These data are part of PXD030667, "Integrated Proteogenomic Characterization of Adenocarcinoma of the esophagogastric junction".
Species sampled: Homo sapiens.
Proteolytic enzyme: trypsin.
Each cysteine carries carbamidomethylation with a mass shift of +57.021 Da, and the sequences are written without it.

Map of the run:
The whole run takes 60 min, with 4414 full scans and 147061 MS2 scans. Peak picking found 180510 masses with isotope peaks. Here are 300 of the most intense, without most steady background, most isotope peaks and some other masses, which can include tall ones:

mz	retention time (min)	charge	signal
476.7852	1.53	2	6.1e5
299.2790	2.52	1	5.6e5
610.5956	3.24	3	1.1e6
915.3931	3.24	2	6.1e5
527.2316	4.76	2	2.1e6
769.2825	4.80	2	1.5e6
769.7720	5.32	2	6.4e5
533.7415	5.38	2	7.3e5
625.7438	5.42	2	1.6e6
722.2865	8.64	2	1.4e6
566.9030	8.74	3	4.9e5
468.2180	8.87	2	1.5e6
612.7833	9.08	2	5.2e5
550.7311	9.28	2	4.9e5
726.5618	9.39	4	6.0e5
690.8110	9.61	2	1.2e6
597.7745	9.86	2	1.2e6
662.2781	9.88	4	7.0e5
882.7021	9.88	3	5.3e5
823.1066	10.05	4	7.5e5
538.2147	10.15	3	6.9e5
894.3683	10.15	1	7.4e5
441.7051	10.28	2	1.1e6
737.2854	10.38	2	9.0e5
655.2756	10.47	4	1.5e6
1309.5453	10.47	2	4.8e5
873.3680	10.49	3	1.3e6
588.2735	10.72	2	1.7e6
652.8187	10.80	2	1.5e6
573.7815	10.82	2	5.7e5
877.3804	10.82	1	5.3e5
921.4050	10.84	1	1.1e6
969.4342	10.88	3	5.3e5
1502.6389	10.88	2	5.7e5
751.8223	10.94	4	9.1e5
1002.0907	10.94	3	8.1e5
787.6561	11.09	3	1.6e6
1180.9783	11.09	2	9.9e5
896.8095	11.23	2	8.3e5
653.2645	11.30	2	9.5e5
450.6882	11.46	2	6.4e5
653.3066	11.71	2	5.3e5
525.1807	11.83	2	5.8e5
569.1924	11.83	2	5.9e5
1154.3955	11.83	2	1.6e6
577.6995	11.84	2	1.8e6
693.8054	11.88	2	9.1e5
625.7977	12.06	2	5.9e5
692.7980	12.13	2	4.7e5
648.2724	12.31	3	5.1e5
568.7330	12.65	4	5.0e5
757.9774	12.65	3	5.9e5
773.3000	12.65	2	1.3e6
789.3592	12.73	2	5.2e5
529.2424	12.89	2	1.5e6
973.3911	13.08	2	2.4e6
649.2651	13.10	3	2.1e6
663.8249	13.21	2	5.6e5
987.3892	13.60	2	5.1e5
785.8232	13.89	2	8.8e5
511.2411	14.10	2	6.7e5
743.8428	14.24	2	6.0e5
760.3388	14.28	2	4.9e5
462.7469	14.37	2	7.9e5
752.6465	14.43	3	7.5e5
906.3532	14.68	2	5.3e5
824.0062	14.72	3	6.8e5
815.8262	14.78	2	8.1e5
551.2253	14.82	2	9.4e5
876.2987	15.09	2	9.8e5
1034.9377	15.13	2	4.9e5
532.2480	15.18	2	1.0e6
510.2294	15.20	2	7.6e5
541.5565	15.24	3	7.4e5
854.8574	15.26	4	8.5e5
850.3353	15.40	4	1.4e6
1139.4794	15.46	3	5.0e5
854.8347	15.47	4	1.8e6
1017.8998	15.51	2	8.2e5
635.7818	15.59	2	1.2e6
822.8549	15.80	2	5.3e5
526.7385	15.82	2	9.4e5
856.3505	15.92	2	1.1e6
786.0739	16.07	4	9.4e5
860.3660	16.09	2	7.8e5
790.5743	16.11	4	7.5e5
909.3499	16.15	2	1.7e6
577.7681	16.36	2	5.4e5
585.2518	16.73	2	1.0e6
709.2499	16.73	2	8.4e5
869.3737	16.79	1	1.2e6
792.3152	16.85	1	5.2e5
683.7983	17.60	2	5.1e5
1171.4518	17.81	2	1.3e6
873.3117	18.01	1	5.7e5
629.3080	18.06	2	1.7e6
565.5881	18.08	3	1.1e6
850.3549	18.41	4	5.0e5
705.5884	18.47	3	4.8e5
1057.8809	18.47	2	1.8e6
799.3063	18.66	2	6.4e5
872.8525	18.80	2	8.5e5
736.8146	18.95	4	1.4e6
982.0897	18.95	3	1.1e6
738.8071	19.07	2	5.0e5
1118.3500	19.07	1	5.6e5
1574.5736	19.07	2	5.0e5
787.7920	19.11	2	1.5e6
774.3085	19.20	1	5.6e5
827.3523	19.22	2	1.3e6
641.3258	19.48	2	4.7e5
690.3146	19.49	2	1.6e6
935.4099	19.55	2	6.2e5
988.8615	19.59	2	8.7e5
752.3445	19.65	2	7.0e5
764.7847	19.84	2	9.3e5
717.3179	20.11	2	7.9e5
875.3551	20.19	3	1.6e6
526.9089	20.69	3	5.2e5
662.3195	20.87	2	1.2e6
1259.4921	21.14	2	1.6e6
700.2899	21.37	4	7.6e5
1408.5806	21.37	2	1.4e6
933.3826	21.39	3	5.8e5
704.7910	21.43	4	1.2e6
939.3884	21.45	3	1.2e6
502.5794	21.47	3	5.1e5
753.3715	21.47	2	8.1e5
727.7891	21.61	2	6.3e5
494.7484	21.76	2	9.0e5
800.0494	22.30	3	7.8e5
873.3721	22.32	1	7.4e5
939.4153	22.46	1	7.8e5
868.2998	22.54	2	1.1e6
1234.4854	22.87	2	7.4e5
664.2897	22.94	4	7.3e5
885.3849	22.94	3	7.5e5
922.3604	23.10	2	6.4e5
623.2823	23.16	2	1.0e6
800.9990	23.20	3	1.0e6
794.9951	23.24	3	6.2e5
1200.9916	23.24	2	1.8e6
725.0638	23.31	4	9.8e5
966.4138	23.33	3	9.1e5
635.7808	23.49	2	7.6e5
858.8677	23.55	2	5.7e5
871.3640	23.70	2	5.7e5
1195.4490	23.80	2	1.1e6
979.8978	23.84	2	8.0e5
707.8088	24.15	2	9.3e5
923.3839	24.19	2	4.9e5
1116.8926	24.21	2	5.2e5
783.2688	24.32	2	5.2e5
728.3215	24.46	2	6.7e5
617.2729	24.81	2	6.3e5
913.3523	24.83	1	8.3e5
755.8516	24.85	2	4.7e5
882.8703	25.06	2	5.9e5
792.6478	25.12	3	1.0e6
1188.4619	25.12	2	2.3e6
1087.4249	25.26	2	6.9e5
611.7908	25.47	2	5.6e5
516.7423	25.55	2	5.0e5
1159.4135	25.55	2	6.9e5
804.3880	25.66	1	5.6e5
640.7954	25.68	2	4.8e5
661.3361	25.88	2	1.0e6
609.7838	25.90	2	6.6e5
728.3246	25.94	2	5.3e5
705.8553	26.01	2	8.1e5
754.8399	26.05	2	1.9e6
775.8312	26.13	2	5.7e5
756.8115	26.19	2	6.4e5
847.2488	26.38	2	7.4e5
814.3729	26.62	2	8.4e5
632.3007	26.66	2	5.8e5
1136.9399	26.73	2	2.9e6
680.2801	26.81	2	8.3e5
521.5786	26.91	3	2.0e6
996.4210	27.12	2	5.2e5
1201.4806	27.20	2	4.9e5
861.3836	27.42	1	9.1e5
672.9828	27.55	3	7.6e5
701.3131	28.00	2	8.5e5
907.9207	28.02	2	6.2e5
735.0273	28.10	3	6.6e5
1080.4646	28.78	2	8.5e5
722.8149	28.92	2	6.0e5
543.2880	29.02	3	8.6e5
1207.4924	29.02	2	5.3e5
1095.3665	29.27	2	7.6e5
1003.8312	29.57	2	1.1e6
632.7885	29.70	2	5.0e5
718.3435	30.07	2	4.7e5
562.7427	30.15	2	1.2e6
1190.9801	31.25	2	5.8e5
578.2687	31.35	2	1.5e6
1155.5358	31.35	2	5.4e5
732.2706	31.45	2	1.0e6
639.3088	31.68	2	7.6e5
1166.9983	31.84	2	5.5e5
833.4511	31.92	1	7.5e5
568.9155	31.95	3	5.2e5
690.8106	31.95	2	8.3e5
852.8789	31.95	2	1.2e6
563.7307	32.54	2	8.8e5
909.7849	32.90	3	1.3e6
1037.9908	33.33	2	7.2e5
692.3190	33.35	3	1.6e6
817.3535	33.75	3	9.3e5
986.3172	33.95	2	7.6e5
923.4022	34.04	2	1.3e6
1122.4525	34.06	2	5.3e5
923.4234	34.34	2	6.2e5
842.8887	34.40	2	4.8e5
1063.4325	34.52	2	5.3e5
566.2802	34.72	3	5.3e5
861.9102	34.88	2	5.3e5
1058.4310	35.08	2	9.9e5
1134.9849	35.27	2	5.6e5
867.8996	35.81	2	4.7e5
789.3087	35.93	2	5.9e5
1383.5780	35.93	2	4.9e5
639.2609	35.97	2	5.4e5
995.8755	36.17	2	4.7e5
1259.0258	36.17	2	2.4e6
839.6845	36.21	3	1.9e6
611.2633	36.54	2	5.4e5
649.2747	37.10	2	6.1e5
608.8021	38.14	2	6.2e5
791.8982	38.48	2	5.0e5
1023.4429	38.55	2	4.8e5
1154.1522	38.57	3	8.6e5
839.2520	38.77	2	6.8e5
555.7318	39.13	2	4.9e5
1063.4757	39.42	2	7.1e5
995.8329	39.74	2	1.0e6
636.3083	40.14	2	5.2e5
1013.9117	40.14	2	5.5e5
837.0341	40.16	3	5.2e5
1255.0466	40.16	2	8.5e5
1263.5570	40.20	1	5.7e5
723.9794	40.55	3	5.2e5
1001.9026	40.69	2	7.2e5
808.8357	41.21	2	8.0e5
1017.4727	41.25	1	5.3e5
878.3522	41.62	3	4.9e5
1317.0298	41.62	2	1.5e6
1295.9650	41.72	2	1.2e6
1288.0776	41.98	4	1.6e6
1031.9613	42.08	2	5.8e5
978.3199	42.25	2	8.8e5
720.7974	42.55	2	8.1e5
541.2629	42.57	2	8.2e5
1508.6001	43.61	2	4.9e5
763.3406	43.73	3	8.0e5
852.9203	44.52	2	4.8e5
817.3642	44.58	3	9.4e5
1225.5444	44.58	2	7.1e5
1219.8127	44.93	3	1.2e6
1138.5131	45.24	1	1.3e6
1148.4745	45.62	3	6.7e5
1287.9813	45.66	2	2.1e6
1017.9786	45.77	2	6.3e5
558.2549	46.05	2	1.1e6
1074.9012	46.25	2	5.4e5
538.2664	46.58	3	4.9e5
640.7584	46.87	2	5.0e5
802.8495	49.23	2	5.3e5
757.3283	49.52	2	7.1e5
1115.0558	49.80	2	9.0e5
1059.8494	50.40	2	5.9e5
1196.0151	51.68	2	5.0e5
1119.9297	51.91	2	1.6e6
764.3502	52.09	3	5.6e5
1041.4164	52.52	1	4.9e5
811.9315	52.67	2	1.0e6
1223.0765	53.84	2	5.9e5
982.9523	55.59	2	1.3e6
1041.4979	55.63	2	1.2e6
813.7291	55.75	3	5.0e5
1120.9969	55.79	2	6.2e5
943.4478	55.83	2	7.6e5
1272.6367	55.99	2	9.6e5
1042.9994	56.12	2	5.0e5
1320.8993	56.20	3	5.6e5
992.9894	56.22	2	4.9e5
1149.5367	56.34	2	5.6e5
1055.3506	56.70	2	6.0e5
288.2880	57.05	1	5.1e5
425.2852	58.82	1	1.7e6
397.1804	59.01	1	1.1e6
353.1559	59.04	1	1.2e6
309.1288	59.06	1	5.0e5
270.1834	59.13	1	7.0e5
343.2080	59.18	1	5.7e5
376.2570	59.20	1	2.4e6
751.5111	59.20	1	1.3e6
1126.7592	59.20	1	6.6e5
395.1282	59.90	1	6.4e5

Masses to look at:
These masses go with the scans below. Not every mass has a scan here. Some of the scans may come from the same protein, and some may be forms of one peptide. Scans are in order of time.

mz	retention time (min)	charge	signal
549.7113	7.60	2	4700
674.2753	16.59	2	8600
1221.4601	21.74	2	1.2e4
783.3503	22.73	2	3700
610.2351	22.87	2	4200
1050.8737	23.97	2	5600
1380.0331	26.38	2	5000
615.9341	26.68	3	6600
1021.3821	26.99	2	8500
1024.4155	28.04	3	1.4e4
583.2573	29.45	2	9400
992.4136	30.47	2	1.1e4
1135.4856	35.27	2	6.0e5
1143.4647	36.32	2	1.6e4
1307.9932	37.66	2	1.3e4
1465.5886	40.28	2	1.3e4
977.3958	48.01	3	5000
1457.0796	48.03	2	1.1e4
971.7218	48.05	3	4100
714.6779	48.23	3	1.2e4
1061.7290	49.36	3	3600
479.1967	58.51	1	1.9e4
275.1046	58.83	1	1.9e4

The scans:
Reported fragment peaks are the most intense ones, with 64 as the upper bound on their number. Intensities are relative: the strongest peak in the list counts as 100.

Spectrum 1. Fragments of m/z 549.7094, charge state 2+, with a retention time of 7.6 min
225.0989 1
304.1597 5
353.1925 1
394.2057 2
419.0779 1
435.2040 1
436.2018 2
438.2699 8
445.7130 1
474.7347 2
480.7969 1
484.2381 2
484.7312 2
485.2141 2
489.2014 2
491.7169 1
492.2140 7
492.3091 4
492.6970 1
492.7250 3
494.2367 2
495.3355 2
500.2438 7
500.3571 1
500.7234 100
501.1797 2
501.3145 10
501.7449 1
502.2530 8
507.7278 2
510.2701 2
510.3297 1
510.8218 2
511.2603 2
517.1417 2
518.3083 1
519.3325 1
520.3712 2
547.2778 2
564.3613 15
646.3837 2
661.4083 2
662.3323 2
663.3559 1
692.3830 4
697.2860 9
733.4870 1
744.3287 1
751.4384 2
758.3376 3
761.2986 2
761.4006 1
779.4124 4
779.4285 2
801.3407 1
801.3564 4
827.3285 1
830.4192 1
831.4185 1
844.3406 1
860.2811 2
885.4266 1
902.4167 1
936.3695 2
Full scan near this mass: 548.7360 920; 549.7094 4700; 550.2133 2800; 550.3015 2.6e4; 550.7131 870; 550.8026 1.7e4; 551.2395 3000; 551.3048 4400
Plausible peptides: unassigned

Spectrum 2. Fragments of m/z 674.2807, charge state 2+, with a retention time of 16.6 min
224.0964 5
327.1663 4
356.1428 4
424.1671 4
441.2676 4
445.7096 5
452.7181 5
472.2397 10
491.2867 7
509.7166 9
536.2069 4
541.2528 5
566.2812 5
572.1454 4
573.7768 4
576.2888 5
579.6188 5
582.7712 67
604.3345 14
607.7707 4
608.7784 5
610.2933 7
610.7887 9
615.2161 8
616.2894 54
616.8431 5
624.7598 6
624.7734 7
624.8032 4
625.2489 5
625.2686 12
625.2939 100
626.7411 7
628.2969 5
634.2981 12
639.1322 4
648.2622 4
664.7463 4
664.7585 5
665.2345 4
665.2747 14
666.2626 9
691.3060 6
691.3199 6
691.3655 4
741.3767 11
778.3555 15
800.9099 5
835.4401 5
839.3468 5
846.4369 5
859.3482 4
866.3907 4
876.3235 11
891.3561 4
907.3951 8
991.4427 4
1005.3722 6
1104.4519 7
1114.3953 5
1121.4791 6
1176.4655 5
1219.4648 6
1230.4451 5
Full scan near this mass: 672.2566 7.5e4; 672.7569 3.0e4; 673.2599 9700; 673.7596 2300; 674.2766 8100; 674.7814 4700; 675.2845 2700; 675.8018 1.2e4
Plausible peptides:
#1 KDVESS[Phospho]LSSCR, low, 40%
#2 KDVESSLSS[Phospho]CR, very low, 25%
#3 KDVESSLS[Phospho]SCR, very low, 20%
#4 KDVES[Phospho]SLSSCR, very low, 10%
From: Phospholipid-transporting ATPase ABCA1 (ABCA1, O95477)
Annotated peaks (top candidate):
y7	876.32
y8	1005.37
y9	1104.45
y10	1219.46
b4	472.24
b7	839.35
y6-H3PO4	691.32
y7-H3PO4	778.36
y8-H3PO4	907.40
y10-H3PO4	1121.48
b5-H2O	541.25
b6-H3PO4	628.30
b7-H3PO4	741.38
prec-H3PO4^2+	625.29
prec-H2O^2+	665.27

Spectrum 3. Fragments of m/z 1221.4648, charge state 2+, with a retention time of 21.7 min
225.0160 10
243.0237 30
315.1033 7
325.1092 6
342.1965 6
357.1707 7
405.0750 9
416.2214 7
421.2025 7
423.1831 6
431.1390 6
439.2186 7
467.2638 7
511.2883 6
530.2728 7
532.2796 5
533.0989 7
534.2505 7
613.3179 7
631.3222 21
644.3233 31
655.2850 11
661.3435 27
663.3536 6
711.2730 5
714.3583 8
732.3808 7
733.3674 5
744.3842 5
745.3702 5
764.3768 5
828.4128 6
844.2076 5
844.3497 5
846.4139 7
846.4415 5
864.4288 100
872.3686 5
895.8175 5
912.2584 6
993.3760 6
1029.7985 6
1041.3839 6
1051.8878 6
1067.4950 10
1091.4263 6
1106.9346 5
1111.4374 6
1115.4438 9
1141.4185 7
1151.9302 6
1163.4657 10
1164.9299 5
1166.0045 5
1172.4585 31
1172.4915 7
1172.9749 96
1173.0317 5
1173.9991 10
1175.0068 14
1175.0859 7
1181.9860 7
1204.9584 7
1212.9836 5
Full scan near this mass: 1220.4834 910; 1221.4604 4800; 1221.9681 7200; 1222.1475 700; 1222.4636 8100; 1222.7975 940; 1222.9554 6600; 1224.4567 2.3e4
Plausible peptides:
#1 AGGRPEGQYS[Phospho]EDEDTDTDEYK, low, 45%
#2 AGGRPEGQY[Phospho]SEDEDTDTDEYK, very low, 10%
#3 anything else, low, 45%
From: Chaperone Ric-8A (RIC8A, Q9NPQ8), if the peptide is right
Annotated peaks (top candidate):
y3	439.22
y5	655.29
y9	1115.44
y3-H2O	421.20
prec-H3PO4^2+	1172.49

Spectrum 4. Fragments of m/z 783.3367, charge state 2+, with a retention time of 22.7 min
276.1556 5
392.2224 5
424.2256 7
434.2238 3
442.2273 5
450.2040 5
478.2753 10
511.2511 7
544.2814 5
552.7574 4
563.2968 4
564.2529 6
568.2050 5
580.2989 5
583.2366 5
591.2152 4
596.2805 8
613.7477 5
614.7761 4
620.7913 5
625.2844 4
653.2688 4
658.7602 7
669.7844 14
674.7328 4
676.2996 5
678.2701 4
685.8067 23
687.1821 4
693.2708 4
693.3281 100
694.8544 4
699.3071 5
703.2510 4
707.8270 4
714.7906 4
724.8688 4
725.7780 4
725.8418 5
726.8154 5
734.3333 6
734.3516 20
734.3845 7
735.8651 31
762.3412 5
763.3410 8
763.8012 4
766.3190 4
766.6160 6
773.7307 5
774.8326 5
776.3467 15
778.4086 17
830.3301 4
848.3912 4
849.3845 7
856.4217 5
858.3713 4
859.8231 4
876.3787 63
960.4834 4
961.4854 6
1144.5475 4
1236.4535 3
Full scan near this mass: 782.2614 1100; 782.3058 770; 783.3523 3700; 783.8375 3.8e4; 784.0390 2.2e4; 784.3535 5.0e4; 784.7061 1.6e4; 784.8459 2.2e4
Plausible peptides:
#1 NIIHGS[Phospho]DSVESAEK, low, 55%
#2 NIIHGSDS[Phospho]VESAEK, very low, 30%
#3 anything else, very low, 15%
From: Nucleoside diphosphate kinase A (NME1, P15531)
Annotated peaks (top candidate):
y2	276.16
y4	434.22
y12^2+	669.78
b4	478.28
y11-H3PO4^2+	564.25
y12-H3PO4^2+	620.79
prec-H3PO4^2+	734.35
prec-NH3^2+	774.83

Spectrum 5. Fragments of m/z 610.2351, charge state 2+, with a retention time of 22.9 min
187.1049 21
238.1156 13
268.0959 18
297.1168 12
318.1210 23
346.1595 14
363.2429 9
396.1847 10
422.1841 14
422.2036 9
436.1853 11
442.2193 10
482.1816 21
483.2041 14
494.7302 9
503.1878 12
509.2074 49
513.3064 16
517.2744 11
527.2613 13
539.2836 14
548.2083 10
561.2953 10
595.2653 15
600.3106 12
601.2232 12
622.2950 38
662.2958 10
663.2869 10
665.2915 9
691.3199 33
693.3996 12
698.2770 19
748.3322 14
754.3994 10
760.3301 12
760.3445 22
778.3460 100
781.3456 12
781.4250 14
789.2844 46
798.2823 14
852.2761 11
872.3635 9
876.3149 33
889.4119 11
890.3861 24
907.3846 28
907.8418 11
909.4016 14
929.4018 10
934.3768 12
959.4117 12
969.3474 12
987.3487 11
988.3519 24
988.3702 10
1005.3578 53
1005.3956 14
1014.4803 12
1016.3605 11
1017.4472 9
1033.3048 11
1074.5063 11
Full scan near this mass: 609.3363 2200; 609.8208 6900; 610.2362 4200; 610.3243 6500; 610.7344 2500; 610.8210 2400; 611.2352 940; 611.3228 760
Plausible peptides:
#1 DVESS[Phospho]LSSCR, very high, 99%
From: Phospholipid-transporting ATPase ABCA1 (ABCA1, O95477)
Annotated peaks:
y3	422.18
y4	509.21
y5	622.30
y6	789.28
y7	876.31
y8	1005.36
y8^2+	503.19
b7	798.28
y2-NH3	318.12
y6-H3PO4	691.32
y6-H3PO4^2+	346.16
y7-H3PO4	778.35
y8-H3PO4	907.38
y8-H2O	987.35
a2	187.10
prec-H2O^2+	601.22

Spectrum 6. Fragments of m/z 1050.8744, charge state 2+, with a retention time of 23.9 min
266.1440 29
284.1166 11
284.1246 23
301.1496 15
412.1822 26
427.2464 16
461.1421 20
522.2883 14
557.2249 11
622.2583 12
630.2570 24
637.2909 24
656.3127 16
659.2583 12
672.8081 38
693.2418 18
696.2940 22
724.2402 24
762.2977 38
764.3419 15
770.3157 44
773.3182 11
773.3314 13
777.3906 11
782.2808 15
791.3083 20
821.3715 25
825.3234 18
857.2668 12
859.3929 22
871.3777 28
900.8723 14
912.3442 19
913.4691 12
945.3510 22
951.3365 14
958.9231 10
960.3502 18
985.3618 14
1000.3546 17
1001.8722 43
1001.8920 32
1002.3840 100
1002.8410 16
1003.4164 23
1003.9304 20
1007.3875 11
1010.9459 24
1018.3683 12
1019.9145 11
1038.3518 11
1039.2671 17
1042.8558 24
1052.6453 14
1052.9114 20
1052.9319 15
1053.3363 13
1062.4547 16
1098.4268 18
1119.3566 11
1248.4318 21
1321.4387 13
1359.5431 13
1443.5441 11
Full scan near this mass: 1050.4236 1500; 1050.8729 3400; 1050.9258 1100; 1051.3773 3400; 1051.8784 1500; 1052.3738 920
Plausible peptides:
#1 PEGQYSEDEDTDT[Phospho]DEYK, very low, 20%
#2 PEGQYS[Phospho]EDEDTDTDEYK, very low, 15%
#3 PEGQYSEDEDTDTDEY[Phospho]K, very low, 5%
#4 anything else, low, 60%
From: Chaperone Ric-8A (RIC8A, Q9NPQ8), if the peptide is right
Annotated peaks (top candidate):
y7	951.34
b3	284.12
b4	412.18
b7	791.31
y5-H3PO4	637.29
b5-H2O	557.22
b7-H2O	773.32
b9-NH3	1018.37
prec-H3PO4^2+	1001.89

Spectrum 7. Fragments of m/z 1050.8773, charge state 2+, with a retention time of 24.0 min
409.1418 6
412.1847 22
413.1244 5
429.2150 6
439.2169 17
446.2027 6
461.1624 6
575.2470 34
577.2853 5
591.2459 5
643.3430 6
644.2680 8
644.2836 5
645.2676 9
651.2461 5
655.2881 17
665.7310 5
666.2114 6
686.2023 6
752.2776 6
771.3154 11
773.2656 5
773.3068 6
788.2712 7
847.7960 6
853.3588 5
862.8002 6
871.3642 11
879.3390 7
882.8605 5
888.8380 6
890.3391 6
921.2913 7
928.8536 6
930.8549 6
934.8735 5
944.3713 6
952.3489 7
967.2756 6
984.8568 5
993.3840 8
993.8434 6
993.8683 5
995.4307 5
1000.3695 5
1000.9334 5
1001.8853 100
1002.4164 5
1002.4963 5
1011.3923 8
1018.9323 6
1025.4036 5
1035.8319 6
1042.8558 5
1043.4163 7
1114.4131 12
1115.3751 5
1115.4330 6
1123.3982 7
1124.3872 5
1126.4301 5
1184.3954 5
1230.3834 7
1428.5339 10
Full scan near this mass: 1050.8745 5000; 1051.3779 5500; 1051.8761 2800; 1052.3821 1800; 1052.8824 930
Plausible peptides:
#1 PEGQYS[Phospho]EDEDTDTDEYK, very high, 99%
From: Chaperone Ric-8A (RIC8A, Q9NPQ8)
Annotated peaks:
y3	439.22
y5	655.29
y7	871.36
y9	1115.43
b4	412.18
b5	575.25
b9	1115.38
b10	1230.38
y7-H2O	853.36
y12-H3PO4	1428.53
y15-H3PO4^2+	888.84
y16-NH3^2+	993.84
b6-H3PO4	644.27
b7-H3PO4	773.31
prec-H3PO4^2+	1001.89

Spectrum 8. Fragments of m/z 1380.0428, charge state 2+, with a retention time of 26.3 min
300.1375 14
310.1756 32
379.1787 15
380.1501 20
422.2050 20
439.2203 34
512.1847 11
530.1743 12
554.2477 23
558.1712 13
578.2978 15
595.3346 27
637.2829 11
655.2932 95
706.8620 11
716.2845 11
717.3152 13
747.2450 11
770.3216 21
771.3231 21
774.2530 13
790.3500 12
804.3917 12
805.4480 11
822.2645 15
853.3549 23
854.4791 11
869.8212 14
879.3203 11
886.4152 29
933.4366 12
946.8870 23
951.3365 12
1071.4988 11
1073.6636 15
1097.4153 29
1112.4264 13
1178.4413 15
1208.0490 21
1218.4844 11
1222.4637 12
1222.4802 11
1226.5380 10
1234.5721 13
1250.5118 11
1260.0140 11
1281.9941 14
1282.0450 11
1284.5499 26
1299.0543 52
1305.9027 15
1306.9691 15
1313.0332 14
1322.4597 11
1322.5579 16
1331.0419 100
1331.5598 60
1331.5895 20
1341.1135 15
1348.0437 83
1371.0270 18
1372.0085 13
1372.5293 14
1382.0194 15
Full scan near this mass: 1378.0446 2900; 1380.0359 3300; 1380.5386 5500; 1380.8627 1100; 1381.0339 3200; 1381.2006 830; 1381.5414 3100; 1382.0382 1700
Plausible peptides:
#1 GLM[Oxidation]AGGRPEGQYSEDEDT[Phospho]DTDEYK, high, 85%
#2 anything else, very low, 15%
From: Chaperone Ric-8A (RIC8A, Q9NPQ8)
Annotated peaks:
y2	310.18
y3	439.22
y4	554.25
y5	655.29
y6	770.32
y7	951.34
y5-H2O	637.28
y7-H3PO4	853.35
y9-H3PO4	1097.42
b3-H2O	300.14
b7-CH4SO	595.33
prec-H3PO4^2+	1331.04
prec-CH4SO^2+	1348.04
prec-H2O^2+	1371.03
y6 iso1	771.32

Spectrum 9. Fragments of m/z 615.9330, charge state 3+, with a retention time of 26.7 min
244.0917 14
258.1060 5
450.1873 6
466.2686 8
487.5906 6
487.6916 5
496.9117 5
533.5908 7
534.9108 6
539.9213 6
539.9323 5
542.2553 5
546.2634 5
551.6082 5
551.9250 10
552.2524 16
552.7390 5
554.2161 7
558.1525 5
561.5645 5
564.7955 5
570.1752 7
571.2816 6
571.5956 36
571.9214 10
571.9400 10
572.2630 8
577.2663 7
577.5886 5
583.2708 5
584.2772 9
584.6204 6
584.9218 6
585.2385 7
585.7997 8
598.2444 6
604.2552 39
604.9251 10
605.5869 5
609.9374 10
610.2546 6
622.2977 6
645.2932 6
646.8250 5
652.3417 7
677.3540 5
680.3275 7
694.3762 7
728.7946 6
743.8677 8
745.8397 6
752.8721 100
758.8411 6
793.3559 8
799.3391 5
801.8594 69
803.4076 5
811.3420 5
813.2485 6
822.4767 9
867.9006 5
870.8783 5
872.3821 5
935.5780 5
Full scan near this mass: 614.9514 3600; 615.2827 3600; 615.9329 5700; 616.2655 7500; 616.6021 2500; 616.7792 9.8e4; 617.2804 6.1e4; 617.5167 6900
Plausible peptides:
#1 DQSDDDHLKDLS[Phospho]LHK, very high, 99%
From: Phospholipid-transporting ATPase ABCA1 (ABCA1, O95477)
Annotated peaks:
y9^2+	585.80
y13^2+	801.86
y13^3+	534.91
b2	244.09
b7	813.25
b10^2+	585.24
y4-H3PO4	466.27
y6-H3PO4	694.38
y7-H3PO4	822.48
y8-H3PO4	935.58
y13-H3PO4^2+	752.87
y13-NH3^2+	793.36
prec-H3PO4^3+	583.27
prec-H2O^3+	609.94
prec-NH3^3+	610.25

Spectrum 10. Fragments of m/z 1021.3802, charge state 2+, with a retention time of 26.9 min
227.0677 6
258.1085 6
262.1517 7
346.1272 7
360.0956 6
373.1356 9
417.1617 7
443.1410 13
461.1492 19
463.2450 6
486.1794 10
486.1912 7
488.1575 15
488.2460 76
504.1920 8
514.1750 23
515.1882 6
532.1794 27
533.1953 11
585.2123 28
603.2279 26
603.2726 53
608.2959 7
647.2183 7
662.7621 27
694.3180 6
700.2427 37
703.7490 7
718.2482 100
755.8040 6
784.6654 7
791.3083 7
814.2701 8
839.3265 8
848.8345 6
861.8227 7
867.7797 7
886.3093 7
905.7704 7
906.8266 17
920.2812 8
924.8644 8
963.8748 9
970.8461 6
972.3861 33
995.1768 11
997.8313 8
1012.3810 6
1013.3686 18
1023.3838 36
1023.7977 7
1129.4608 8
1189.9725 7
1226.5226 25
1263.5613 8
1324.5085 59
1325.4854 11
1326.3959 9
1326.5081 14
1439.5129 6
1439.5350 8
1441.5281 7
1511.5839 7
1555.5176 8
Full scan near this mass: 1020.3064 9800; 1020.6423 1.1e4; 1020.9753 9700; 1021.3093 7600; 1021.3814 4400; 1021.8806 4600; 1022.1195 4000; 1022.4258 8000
Plausible peptides:
#1 TEDDAADPNDS[Phospho]DIDPESR, very high, 99%
From: Phospholipid-transporting ATPase ABCA1 (ABCA1, O95477)
Annotated peaks:
y2	262.15
y4	488.25
y5	603.27
y11	1324.51
y11^2+	662.76
y12	1439.54
y14^2+	791.31
y15^2+	848.83
y17^2+	970.85
b3	346.13
b4	461.15
b5	532.18
b6	603.23
b7	718.25
b12	1326.40
b13	1439.51
y10-H3PO4	1129.46
y11-H3PO4	1226.52
b4-H2O	443.14
b5-H2O	514.18
b6-H2O	585.21
b7-H2O	700.24
a5	504.19
prec-H3PO4^2+	972.39
prec-H2O^2+	1012.38
int(DAA)	258.11
int(DDAA)	373.14

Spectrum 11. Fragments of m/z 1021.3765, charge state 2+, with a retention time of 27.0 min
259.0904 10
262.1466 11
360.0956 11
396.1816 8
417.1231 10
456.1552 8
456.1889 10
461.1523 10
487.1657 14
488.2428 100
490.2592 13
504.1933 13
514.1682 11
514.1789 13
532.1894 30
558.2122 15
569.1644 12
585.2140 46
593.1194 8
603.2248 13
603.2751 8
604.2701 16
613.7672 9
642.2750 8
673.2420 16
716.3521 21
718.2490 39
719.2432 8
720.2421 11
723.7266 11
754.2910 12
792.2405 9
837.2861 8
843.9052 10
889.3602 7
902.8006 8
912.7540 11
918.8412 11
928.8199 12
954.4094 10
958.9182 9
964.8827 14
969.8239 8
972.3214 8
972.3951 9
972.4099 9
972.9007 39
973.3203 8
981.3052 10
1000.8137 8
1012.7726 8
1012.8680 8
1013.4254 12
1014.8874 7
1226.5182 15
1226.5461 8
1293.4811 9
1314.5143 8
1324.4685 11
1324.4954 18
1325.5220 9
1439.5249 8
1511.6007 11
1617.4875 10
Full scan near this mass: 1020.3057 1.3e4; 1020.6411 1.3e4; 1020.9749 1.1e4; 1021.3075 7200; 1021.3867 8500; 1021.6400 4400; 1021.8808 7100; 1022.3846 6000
Same precursor as scan 10 and at about the same time. The peaks in common include that scan's b5, b6, b7, y2, y4, y5, y11 and y12.
Plausible peptides:
#1 TEDDAADPNDS[Phospho]DIDPESR, high, 90%
From: Phospholipid-transporting ATPase ABCA1 (ABCA1, O95477)
Annotated peaks:
y2	262.15
y4	488.24
y5	603.28
y6	716.35
y11	1324.50
y12	1439.52
b4	461.15
b5	532.19
b6	603.22
b7	718.25
y11-H3PO4	1226.52
y11-H3PO4^2+	613.77
b5-H2O	514.18
b6-H2O	585.21
a5	504.19
prec-H3PO4^2+	972.40
prec-NH3^2+	1012.87

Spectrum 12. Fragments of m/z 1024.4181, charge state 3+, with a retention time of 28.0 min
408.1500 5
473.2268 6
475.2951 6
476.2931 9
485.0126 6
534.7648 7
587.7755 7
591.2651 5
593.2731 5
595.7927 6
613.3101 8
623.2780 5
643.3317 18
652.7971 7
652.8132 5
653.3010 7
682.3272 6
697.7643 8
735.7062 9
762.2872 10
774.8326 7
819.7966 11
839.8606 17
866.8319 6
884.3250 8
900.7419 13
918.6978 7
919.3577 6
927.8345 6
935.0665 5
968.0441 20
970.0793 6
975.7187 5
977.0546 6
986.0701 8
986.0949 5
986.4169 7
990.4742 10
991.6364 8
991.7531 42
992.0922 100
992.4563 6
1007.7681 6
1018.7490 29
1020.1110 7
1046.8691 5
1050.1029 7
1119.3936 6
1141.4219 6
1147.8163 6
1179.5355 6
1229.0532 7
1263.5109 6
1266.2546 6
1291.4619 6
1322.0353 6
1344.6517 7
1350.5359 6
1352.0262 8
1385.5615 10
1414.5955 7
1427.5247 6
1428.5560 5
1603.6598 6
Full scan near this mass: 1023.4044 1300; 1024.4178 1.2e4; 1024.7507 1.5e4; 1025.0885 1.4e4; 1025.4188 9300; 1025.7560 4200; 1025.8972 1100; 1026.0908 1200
Plausible peptides:
#1 GLMAGGRPEGQYSEDEDTDTDEY[Phospho]KEAK, very low, 35%
#2 GLMAGGRPEGQYSEDEDT[Phospho]DTDEYKEAK, very low, 25%
#3 GLMAGGRPEGQYSEDEDTDT[Phospho]DEYKEAK, very low, 25%
From: Chaperone Ric-8A (RIC8A, Q9NPQ8)
Annotated peaks (top candidate):
y4	475.30
y11^2+	697.76
y12^2+	762.29
y13^2+	819.80
y14^2+	884.33
y15^2+	927.83
y24^2+	1385.56
b7	643.33
b13^2+	652.81
b15^2+	774.83
b25^2+	1427.52
prec-H3PO4^3+	991.75
prec-NH3^3+	1018.75
prec-H3PO4^3+ iso1	992.09

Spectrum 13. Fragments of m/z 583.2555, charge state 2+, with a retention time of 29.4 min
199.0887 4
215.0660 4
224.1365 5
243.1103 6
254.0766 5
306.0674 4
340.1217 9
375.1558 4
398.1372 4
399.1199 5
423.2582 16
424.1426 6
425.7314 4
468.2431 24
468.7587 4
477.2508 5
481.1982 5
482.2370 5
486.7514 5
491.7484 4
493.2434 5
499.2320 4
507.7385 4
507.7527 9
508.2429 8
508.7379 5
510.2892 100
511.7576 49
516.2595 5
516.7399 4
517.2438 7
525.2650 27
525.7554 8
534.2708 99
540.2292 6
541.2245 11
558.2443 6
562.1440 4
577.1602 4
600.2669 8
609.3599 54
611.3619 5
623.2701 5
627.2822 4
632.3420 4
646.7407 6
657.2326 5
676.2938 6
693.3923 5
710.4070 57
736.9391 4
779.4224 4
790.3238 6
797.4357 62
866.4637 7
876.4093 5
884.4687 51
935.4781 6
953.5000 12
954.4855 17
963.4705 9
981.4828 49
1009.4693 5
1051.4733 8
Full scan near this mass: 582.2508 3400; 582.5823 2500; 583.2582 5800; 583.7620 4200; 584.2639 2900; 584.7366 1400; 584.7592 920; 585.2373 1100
Plausible peptides:
#1 NS[Phospho]SSTVSYLK, very high, 99%
From: Phospholipid-transporting ATPase ABCA1 (ABCA1, O95477)
Annotated peaks:
y3	423.26
y4	510.29
y5	609.36
y6	710.41
y7	797.44
y8	884.47
y9	1051.47
y7-H2O	779.42
y8-H2O	866.46
y9-H3PO4	953.50
y9-H3PO4^2+	477.25
b6-H3PO4	558.24
prec-H3PO4^2+	534.27

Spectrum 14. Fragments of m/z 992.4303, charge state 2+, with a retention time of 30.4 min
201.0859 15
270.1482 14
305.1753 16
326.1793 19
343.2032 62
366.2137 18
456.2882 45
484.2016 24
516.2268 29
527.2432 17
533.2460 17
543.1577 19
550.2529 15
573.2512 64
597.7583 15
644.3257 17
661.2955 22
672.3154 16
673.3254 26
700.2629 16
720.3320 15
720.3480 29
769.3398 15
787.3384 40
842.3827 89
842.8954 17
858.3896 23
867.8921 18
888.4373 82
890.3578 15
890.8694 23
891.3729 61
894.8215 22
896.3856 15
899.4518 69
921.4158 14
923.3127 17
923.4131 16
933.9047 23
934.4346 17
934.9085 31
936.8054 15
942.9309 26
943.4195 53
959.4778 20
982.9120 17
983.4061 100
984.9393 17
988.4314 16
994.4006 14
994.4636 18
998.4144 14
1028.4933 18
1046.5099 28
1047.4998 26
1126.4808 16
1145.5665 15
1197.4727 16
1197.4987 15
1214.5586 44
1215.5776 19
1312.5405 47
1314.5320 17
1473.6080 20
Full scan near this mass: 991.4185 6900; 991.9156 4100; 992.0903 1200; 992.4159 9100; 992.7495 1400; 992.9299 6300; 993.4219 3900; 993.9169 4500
Plausible peptides:
#1 VAEESGVDAETS[Phospho]DGTLPAR, high, 85%
#2 VAEESGVDAETSDGT[Phospho]LPAR, very low, 15%
From: Phospholipid-transporting ATPase ABCA1 (ABCA1, O95477)
Annotated peaks (top candidate):
y3	343.20
y4	456.29
y8	896.39
y10	1126.48
y11	1197.50
y12	1312.54
b5	516.23
b6	573.25
b7	672.32
b8	787.34
b9	858.39
y3-NH3	326.18
y9-H3PO4	899.45
y10-H3PO4	1028.49
y12-H3PO4	1214.56
y18-H2O^2+	933.90
b8-H2O	769.34
a7	644.33
prec-H3PO4^2+	943.42
prec-H2O^2+	983.41

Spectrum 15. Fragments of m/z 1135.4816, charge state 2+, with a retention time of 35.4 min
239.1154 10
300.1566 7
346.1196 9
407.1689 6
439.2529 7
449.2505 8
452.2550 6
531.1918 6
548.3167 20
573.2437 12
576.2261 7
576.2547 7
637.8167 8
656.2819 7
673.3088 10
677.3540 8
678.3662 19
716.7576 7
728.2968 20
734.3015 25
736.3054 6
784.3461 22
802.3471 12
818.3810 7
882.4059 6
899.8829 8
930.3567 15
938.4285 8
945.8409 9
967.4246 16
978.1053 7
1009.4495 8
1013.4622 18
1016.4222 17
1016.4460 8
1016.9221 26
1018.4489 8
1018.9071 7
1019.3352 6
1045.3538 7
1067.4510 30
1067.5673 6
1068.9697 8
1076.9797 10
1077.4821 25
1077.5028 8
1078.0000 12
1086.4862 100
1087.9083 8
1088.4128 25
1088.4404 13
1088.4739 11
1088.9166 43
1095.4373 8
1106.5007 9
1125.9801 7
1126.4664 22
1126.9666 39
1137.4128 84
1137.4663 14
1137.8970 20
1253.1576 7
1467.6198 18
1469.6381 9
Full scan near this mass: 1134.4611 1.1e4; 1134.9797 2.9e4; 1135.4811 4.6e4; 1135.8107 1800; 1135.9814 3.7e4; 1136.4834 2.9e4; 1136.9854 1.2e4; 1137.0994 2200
Plausible peptides:
#1 HTPLVEFEEEESDKRES[Phospho]E, high, 85%
#2 anything else, very low, 15%
From: Methylcrotonoyl-CoA carboxylase subunit alpha, mitochondrial (MCCC1, Q96RQ3)
Annotated peaks:
y5	728.30
y7	930.36
y16^2+	1016.42
b2	239.12
b4	449.25
b5	548.32
b6	677.35
y3-H3PO4	346.12
y16-H3PO4^2+	967.42
prec-H3PO4^2+	1086.49
prec-H2O^2+	1126.47
prec-NH3^2+	1126.97
int(PLVE)	439.25
y16^2+ iso1	1016.92

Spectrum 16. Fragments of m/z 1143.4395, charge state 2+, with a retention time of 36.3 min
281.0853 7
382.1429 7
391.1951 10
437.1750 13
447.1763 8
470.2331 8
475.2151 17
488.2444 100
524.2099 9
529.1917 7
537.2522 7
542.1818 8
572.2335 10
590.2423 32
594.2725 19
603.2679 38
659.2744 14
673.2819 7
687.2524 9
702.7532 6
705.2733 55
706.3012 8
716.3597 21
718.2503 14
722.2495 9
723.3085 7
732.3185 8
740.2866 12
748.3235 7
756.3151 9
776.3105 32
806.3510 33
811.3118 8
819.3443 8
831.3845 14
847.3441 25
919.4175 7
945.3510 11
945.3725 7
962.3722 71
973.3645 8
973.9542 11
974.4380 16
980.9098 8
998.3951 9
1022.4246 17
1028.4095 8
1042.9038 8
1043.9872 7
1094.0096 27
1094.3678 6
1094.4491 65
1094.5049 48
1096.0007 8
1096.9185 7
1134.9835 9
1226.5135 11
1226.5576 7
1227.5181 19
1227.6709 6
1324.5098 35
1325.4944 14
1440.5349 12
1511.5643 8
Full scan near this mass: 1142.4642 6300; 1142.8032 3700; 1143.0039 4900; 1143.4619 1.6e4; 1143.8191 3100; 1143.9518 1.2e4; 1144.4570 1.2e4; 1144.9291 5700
Relative to scan 10, the neutral mass is about 244.12 Da heavier. Shared peaks include scan 10's y4, y5 and y11. Shifted by that mass: scan 10's b3 to 590.24 (b5 here), b4 to 705.27 (b6 here), b5 to 776.31 (b7 here), b6 to 847.34 (b8 here), b7 to 962.37 (b9 here).
Plausible peptides:
#1 PFTEDDAADPNDS[Phospho]DIDPESR, very high, 99%
From: Phospholipid-transporting ATPase ABCA1 (ABCA1, O95477)
Annotated peaks:
y3	391.20
y4	488.24
y5	603.27
y6	716.36
y7	831.38
y8	998.40
y11	1324.51
b4	475.22
b5	590.24
b6	705.27
b7	776.31
b8	847.34
b9	962.37
y4-H2O	470.23
y11-H3PO4	1226.51
b5-H2O	572.23
b6-H2O	687.25
prec-H3PO4^2+	1094.45

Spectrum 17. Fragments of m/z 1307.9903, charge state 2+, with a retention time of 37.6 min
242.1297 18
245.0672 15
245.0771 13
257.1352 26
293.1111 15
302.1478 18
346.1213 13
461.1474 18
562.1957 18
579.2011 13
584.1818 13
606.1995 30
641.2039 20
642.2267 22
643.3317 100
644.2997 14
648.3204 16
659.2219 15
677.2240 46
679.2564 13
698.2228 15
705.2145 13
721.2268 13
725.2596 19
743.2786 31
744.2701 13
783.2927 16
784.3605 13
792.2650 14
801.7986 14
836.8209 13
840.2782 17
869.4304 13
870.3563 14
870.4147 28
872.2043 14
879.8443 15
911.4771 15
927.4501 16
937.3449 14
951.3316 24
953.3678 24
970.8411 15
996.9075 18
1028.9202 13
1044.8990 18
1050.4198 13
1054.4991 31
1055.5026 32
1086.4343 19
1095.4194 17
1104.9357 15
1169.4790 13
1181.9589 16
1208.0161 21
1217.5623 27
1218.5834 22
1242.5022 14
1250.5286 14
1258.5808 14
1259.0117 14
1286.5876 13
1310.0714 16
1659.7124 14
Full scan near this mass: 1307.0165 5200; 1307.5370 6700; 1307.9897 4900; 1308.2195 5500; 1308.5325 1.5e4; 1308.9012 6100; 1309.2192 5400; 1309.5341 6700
Plausible peptides:
#1 GLMAGGRPEGQYS[Phospho]EDEDTDTDEY, high, 90%
#2 GLMAGGRPEGQYSEDEDT[Phospho]DTDEY, very low, 5%
From: Chaperone Ric-8A (RIC8A, Q9NPQ8)
Annotated peaks (top candidate):
y5	642.23
y6	743.28
b3	302.15
b7	643.33
b9	869.43
b11	1054.50
b12	1217.56
b19^2+	1044.90
b20^2+	1095.42
y2-H2O	293.11
y6-H2O	725.26
y7-H2O	840.28
b13-H3PO4	1286.59
b16-H3PO4	1659.71
b16-H2O^2+	870.36
b20-H2O^2+	1086.43
prec-H3PO4^2+	1259.01
int(EDT)	346.12
int(DEDT)	461.15
b11 iso1	1055.50

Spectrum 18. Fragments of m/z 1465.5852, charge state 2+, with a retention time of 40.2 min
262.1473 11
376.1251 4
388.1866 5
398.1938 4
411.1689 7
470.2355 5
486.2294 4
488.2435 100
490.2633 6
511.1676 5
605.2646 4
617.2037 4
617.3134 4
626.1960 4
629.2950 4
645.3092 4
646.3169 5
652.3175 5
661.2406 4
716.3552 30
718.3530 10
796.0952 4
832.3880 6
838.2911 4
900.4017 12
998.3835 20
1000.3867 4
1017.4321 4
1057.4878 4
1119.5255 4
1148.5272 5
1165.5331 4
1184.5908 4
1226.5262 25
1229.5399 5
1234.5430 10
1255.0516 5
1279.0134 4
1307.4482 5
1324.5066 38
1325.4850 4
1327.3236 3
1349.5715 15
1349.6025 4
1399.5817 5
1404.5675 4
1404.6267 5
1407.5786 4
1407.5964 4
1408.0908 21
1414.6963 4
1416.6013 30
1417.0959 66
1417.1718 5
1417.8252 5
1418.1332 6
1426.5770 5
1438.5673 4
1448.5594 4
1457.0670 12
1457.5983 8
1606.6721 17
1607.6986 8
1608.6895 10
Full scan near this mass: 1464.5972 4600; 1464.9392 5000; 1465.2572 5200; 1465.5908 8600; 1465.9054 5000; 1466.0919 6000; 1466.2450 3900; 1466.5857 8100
Compared with scan 16, this peptide measures about 644.29 Da heavier. Recurring here: that scan's y4, y6, y8 and y11. Moved by the same mass: that scan's b4 to 1119.53 (b9 here), b5 to 1234.54 (b10 here), b6 to 1349.57 (b11 here), b9 to 1606.67 (b14 here).
Plausible peptides:
#1 QSCLRPFTEDDAADPNDS[Phospho]DIDPESR, high, 90%
From: Phospholipid-transporting ATPase ABCA1 (ABCA1, O95477)
Annotated peaks:
y2	262.15
y4	488.24
y6	716.36
y8	998.38
y11	1324.51
b3	376.13
b5	645.31
b9	1119.53
b10	1234.54
b11	1349.57
b14	1606.67
y4-H2O	470.24
y8-H3PO4	900.40
y11-H3PO4	1226.53
a5	617.31
prec-H3PO4^2+	1416.60
prec-NH3^2+	1457.07
prec-H3PO4^2+ iso1	1417.10

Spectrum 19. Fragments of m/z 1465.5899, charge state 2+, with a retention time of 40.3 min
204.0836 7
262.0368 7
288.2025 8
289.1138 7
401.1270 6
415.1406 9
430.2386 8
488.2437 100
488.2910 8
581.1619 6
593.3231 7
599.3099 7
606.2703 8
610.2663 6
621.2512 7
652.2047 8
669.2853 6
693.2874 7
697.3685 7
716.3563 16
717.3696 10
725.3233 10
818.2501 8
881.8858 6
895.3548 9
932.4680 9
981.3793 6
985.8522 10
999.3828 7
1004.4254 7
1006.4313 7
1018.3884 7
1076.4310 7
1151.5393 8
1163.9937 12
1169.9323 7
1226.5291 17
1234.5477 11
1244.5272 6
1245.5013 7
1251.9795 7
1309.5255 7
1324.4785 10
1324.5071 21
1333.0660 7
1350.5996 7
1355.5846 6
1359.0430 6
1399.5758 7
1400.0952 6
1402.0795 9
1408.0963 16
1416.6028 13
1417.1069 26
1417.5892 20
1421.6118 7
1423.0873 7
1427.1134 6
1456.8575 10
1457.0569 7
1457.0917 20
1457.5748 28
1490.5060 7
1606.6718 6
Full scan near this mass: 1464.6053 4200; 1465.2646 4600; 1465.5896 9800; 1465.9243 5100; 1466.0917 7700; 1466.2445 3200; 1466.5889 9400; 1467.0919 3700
Same precursor as scan 18 and at about the same time. Recurring here: that scan's b10, b14, y4, y6 and y11.
Plausible peptides:
#1 QSCLRPFTEDDAADPNDS[Phospho]DIDPESR, low, 60%
#2 anything else, low, 40%
From: Phospholipid-transporting ATPase ABCA1 (ABCA1, O95477), if the peptide is right
Annotated peaks:
y4	488.24
y6	716.36
y11	1324.51
b10	1234.55
b14	1606.67
y11-H3PO4	1226.53
prec-H3PO4^2+	1416.60
prec-NH3^2+	1457.09
prec-H3PO4^2+ iso1	1417.11

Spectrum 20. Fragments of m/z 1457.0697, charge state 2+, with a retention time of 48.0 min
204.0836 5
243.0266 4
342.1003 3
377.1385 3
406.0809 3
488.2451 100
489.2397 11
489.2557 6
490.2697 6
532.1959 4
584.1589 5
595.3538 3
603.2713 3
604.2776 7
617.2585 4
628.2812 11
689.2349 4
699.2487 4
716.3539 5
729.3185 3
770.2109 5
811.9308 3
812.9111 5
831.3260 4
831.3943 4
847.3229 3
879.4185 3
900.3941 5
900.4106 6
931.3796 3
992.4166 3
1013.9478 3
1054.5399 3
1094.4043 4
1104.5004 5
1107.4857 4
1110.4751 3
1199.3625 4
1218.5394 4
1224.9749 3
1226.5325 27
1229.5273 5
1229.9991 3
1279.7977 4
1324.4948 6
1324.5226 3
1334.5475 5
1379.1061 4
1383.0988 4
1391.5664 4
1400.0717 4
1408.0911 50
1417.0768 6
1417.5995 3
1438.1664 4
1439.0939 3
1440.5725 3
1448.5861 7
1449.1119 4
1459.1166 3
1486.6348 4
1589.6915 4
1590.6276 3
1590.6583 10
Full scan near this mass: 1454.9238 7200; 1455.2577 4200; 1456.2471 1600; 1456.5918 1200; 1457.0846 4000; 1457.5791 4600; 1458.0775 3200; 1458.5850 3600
Against scan 18, this peptide measures about 17.03 Da lighter. Shared peaks include scan 18's y4, y6 and y11. Shifted by that mass: that scan's b5 to 628.28.
Plausible peptides:
#1 [Gln->pyro-Glu]-QSCLRPFTEDDAADPNDS[Phospho]DIDPESR, high, 90%
From: Phospholipid-transporting ATPase ABCA1 (ABCA1, O95477)
Annotated peaks:
y4	488.25
y5	603.27
y6	716.35
y7	831.39
y11	1324.49
b5	628.28
y8-H3PO4	900.41
y11-H3PO4	1226.53
prec-H3PO4^2+	1408.09

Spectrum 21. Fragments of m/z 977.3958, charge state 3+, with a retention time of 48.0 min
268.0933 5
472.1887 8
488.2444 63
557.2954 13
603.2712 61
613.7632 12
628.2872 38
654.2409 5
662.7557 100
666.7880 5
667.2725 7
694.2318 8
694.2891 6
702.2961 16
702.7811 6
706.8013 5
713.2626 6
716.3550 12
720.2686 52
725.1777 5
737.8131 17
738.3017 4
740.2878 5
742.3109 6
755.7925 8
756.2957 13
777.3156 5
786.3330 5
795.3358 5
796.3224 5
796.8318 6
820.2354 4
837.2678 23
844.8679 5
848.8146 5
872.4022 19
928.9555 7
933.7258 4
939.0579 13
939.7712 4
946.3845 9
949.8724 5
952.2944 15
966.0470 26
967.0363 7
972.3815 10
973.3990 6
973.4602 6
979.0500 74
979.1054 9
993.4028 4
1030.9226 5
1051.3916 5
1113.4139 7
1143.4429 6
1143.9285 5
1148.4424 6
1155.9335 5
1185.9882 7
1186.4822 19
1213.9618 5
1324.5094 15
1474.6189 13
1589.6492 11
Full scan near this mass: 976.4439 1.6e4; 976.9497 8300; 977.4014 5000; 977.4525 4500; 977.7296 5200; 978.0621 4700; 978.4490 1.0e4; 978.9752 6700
Same neutral mass as scan 18, in a different charge state, but 8 min later. Recurring here: scan 18's y4, y6 and y11.
Plausible peptides:
#1 QSCLRPFTEDDAADPNDS[Phospho]DIDPESR, high, 90%
From: Phospholipid-transporting ATPase ABCA1 (ABCA1, O95477)
Annotated peaks:
y4	488.24
y5	603.27
y6	716.36
y9	1113.41
y11	1324.51
y11^2+	662.76
y12^2+	720.27
y13^2+	755.79
y15^2+	848.81
y20^2+	1143.44
y11-H3PO4^2+	613.76
y11-NH3^2+	654.24
y13-H3PO4^2+	706.80
y14-H3PO4^2+	742.31
y18-H3PO4^2+	972.38
b4-NH3	472.19
b5-NH3	628.29
b7-NH3	872.40
b8-NH3	973.46
b11-NH3^2+	666.79
b12-NH3^2+	702.30
b13-NH3	1474.62
b13-NH3^2+	737.81
b14-NH3	1589.65
b14-NH3^2+	795.34
b20-NH3^2+	1155.93
y13^2+ iso1	756.30

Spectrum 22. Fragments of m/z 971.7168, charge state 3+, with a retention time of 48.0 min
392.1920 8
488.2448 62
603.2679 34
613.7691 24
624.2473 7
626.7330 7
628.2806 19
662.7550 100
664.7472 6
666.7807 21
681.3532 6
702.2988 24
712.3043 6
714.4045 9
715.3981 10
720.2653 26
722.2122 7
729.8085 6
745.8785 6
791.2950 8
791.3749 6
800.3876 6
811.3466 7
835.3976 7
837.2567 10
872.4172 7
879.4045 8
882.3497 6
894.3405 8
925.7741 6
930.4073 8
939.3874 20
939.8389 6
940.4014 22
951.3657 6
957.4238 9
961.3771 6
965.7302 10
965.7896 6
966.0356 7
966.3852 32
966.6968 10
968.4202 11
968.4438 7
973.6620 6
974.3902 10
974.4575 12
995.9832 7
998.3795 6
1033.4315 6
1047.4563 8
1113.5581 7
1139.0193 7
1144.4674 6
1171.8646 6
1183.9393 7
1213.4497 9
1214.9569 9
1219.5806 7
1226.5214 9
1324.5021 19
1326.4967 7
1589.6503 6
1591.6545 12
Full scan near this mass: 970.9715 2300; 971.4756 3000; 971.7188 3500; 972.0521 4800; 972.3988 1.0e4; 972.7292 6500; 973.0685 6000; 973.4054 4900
The same neutral mass as scan 20, in a different charge state and at about the same time. Shared peaks include scan 20's b5, y4, y5 and y11.
Plausible peptides:
#1 [Gln->pyro-Glu]-QSCLRPFTEDDAADPNDS[Phospho]DIDPESR, high, 90%
From: Phospholipid-transporting ATPase ABCA1 (ABCA1, O95477)
Annotated peaks:
y4	488.24
y5	603.27
y8	998.38
y11	1324.50
y11^2+	662.76
y12^2+	720.27
y14^2+	791.30
b5	628.28
b7	872.42
b11^2+	666.78
b12^2+	702.30
b14	1589.65
b21^2+	1213.45
b23^2+	1326.50
y11-H3PO4	1226.52
y11-H3PO4^2+	613.77
prec-H2O^3+	965.73
prec-NH3^3+	966.04

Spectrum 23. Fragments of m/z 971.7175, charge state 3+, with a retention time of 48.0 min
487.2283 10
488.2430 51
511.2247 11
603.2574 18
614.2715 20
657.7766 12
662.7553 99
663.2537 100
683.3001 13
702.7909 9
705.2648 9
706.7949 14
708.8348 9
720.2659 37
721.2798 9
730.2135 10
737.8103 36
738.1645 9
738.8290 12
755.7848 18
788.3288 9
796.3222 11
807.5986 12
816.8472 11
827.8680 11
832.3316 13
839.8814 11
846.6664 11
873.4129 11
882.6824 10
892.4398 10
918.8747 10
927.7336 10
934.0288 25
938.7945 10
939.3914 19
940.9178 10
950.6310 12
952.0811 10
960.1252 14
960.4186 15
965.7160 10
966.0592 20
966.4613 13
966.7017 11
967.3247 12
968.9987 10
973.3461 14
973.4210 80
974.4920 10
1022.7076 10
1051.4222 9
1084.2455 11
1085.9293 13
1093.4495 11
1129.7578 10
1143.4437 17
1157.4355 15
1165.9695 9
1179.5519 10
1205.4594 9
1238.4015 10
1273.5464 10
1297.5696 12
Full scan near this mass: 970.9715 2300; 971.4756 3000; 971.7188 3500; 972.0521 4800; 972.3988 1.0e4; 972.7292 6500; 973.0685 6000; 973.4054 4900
The same precursor as scan 22 and at about the same time. The peaks in common include scan 22's y4, y11^2+ and y12^2+.
Plausible peptides:
#1 [Gln->pyro-Glu]-QSCLRPFTEDDAADPNDS[Phospho]DIDPESR, moderate, 80%
#2 [Gln->pyro-Glu]-QS[Phospho]CLRPFTEDDAADPNDSDIDPESR, very low, 5%
#3 anything else, very low, 15%
From: Phospholipid-transporting ATPase ABCA1 (ABCA1, O95477)
Annotated peaks (top candidate):
y4	488.24
y11^2+	662.76
y12^2+	720.27
y13^2+	755.78
y20^2+	1143.44
b8^2+	487.23
b13^2+	737.81
y13-H3PO4^2+	706.79
b11-H2O^2+	657.78
prec-H2O^3+	965.72
int(PFTEDD)	705.26
y11^2+ iso1	663.25

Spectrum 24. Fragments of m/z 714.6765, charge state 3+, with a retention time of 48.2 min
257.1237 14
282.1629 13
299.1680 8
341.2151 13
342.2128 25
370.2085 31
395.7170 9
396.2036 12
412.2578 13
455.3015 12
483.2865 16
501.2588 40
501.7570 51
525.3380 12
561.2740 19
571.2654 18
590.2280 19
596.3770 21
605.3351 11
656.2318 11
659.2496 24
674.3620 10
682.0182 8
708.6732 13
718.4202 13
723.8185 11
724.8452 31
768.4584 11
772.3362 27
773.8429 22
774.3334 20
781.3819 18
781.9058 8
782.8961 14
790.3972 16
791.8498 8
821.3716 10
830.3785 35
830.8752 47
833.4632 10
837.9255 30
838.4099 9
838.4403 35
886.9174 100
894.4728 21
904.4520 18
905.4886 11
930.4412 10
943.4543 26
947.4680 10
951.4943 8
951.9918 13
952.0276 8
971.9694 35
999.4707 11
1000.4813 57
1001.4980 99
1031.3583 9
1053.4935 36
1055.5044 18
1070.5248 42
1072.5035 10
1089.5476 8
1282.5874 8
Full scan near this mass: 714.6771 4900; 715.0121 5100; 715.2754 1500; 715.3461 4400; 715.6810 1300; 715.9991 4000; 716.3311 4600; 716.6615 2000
Plausible peptides:
#1 AAAAMAAAAGGGAGAARSLS[Phospho]RFR, very low, 25%
#2 AAAAMAAAAGGGAGAARS[Phospho]LSRFR, very low, 20%
#3 anything else, low, 55%
From: ADP-ribosylhydrolase ARH3 (ADPRS, Q9NX46), if the peptide is right
Annotated peaks (top candidate):
y7	1001.50
y7^2+	501.26
y21^2+	1000.48
b14	999.47
b15	1070.52
y8-NH3	1055.50
y21-H3PO4^2+	951.49
prec-H3PO4^3+	682.02
prec-H2O^3+	708.67
int(AAGG)	257.12
y7^2+ iso1	501.76
y21-H3PO4^2+ iso1	951.99

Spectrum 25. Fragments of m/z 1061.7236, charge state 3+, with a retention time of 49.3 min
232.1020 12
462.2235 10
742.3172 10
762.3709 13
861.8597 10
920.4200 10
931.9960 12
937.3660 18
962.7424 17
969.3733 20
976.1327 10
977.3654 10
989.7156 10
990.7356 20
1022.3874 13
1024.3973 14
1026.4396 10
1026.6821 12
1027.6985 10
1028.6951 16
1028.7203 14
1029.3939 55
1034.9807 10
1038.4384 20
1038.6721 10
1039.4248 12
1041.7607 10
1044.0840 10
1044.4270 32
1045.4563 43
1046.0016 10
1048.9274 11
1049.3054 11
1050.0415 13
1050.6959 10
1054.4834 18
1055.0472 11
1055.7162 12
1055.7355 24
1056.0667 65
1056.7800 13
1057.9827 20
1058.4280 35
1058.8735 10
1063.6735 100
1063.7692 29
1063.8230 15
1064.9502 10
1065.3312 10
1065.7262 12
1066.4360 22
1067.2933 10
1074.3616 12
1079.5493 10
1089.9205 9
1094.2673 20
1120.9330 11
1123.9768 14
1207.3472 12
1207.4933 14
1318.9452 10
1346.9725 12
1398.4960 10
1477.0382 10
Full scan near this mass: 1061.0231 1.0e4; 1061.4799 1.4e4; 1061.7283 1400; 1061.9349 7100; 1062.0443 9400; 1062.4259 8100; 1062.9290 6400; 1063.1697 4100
Plausible peptides:
#1 GHLTSLQDAMCETM[Oxidation]EQQLSS[Phospho]DPDS[Phospho]DPD, very low, 30%
#2 GHLTSLQDAMCETM[Oxidation]EQQLS[Phospho]SDPDS[Phospho]DPD, very low, 15%
#3 GHLTSLQDAMCETM[Oxidation]EQQLS[Phospho]S[Phospho]DPDSDPD, very low, 10%
#4 anything else, low, 45%
From: Chaperone Ric-8A (RIC8A, Q9NPQ8), if the peptide is right
Annotated peaks (top candidate):
y9	1094.27
y10	1207.35
b18^2+	1045.46
b25^2+	1477.04
prec-H2O^3+	1055.72

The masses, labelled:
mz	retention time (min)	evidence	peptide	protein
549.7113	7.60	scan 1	unknown	-
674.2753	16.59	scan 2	KDVESS[Phospho]LSSCR (site uncertain)	ABCA1
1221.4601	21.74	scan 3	AGGRPEGQYS[Phospho]EDEDTDTDEYK (only a guess)	RIC8A, if the peptide is right
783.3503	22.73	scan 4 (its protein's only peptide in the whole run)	NIIHGS[Phospho]DSVESAEK (site uncertain)	NME1 (rests on one peptide)
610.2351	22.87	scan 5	DVESS[Phospho]LSSCR	ABCA1
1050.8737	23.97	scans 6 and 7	PEGQYS[Phospho]EDEDTDTDEYK	RIC8A
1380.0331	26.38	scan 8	GLM[Oxidation]AGGRPEGQYSEDEDT[Phospho]DTDEYK	RIC8A
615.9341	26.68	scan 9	DQSDDDHLKDLS[Phospho]LHK	ABCA1
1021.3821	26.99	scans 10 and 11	TEDDAADPNDS[Phospho]DIDPESR	ABCA1
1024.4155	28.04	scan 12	GLMAGGRPEGQYSEDEDTDTDEY[Phospho]KEAK (site uncertain)	RIC8A
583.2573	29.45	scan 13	NS[Phospho]SSTVSYLK	ABCA1
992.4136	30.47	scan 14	VAEESGVDAETS[Phospho]DGTLPAR (site uncertain)	ABCA1
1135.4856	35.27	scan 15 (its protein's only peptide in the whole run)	HTPLVEFEEEESDKRES[Phospho]E	MCCC1 (rests on one peptide)
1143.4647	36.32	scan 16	PFTEDDAADPNDS[Phospho]DIDPESR	ABCA1
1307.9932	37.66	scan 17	GLMAGGRPEGQYS[Phospho]EDEDTDTDEY (site uncertain)	RIC8A
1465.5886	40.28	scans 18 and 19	QSCLRPFTEDDAADPNDS[Phospho]DIDPESR	ABCA1
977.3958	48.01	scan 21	QSCLRPFTEDDAADPNDS[Phospho]DIDPESR	ABCA1
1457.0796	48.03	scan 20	[Gln->pyro-Glu]-QSCLRPFTEDDAADPNDS[Phospho]DIDPESR	ABCA1
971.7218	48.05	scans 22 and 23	[Gln->pyro-Glu]-QSCLRPFTEDDAADPNDS[Phospho]DIDPESR	ABCA1
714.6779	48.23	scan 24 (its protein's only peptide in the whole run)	AAAAMAAAAGGGAGAARSLS[Phospho]RFR (only a guess)	ADPRS, if the peptide is right (rests on one peptide)
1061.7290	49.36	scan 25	GHLTSLQDAMCETM[Oxidation]EQQLSS[Phospho]DPDS[Phospho]DPD (only a guess)	RIC8A, if the peptide is right
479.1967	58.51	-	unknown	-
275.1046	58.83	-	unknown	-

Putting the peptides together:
- Scans 2, 5, 9, 10, 11, 13, 14, 16, 18, 20, 21, 22 and 23: 8 peptides of Phospholipid-transporting ATPase ABCA1 (ABCA1, O95477). These scans cover residues 1133-1153, 1251-1269, 1279-1303 and 2223-2237 of its 2261 residues. Scan 19 may belong here too.
- Scans 7, 8, 12 and 17: 4 peptides of Chaperone Ric-8A (RIC8A, Q9NPQ8). These scans cover residues 424-450 of its 531 residues. Scans 3, 6 and 25 may belong here too.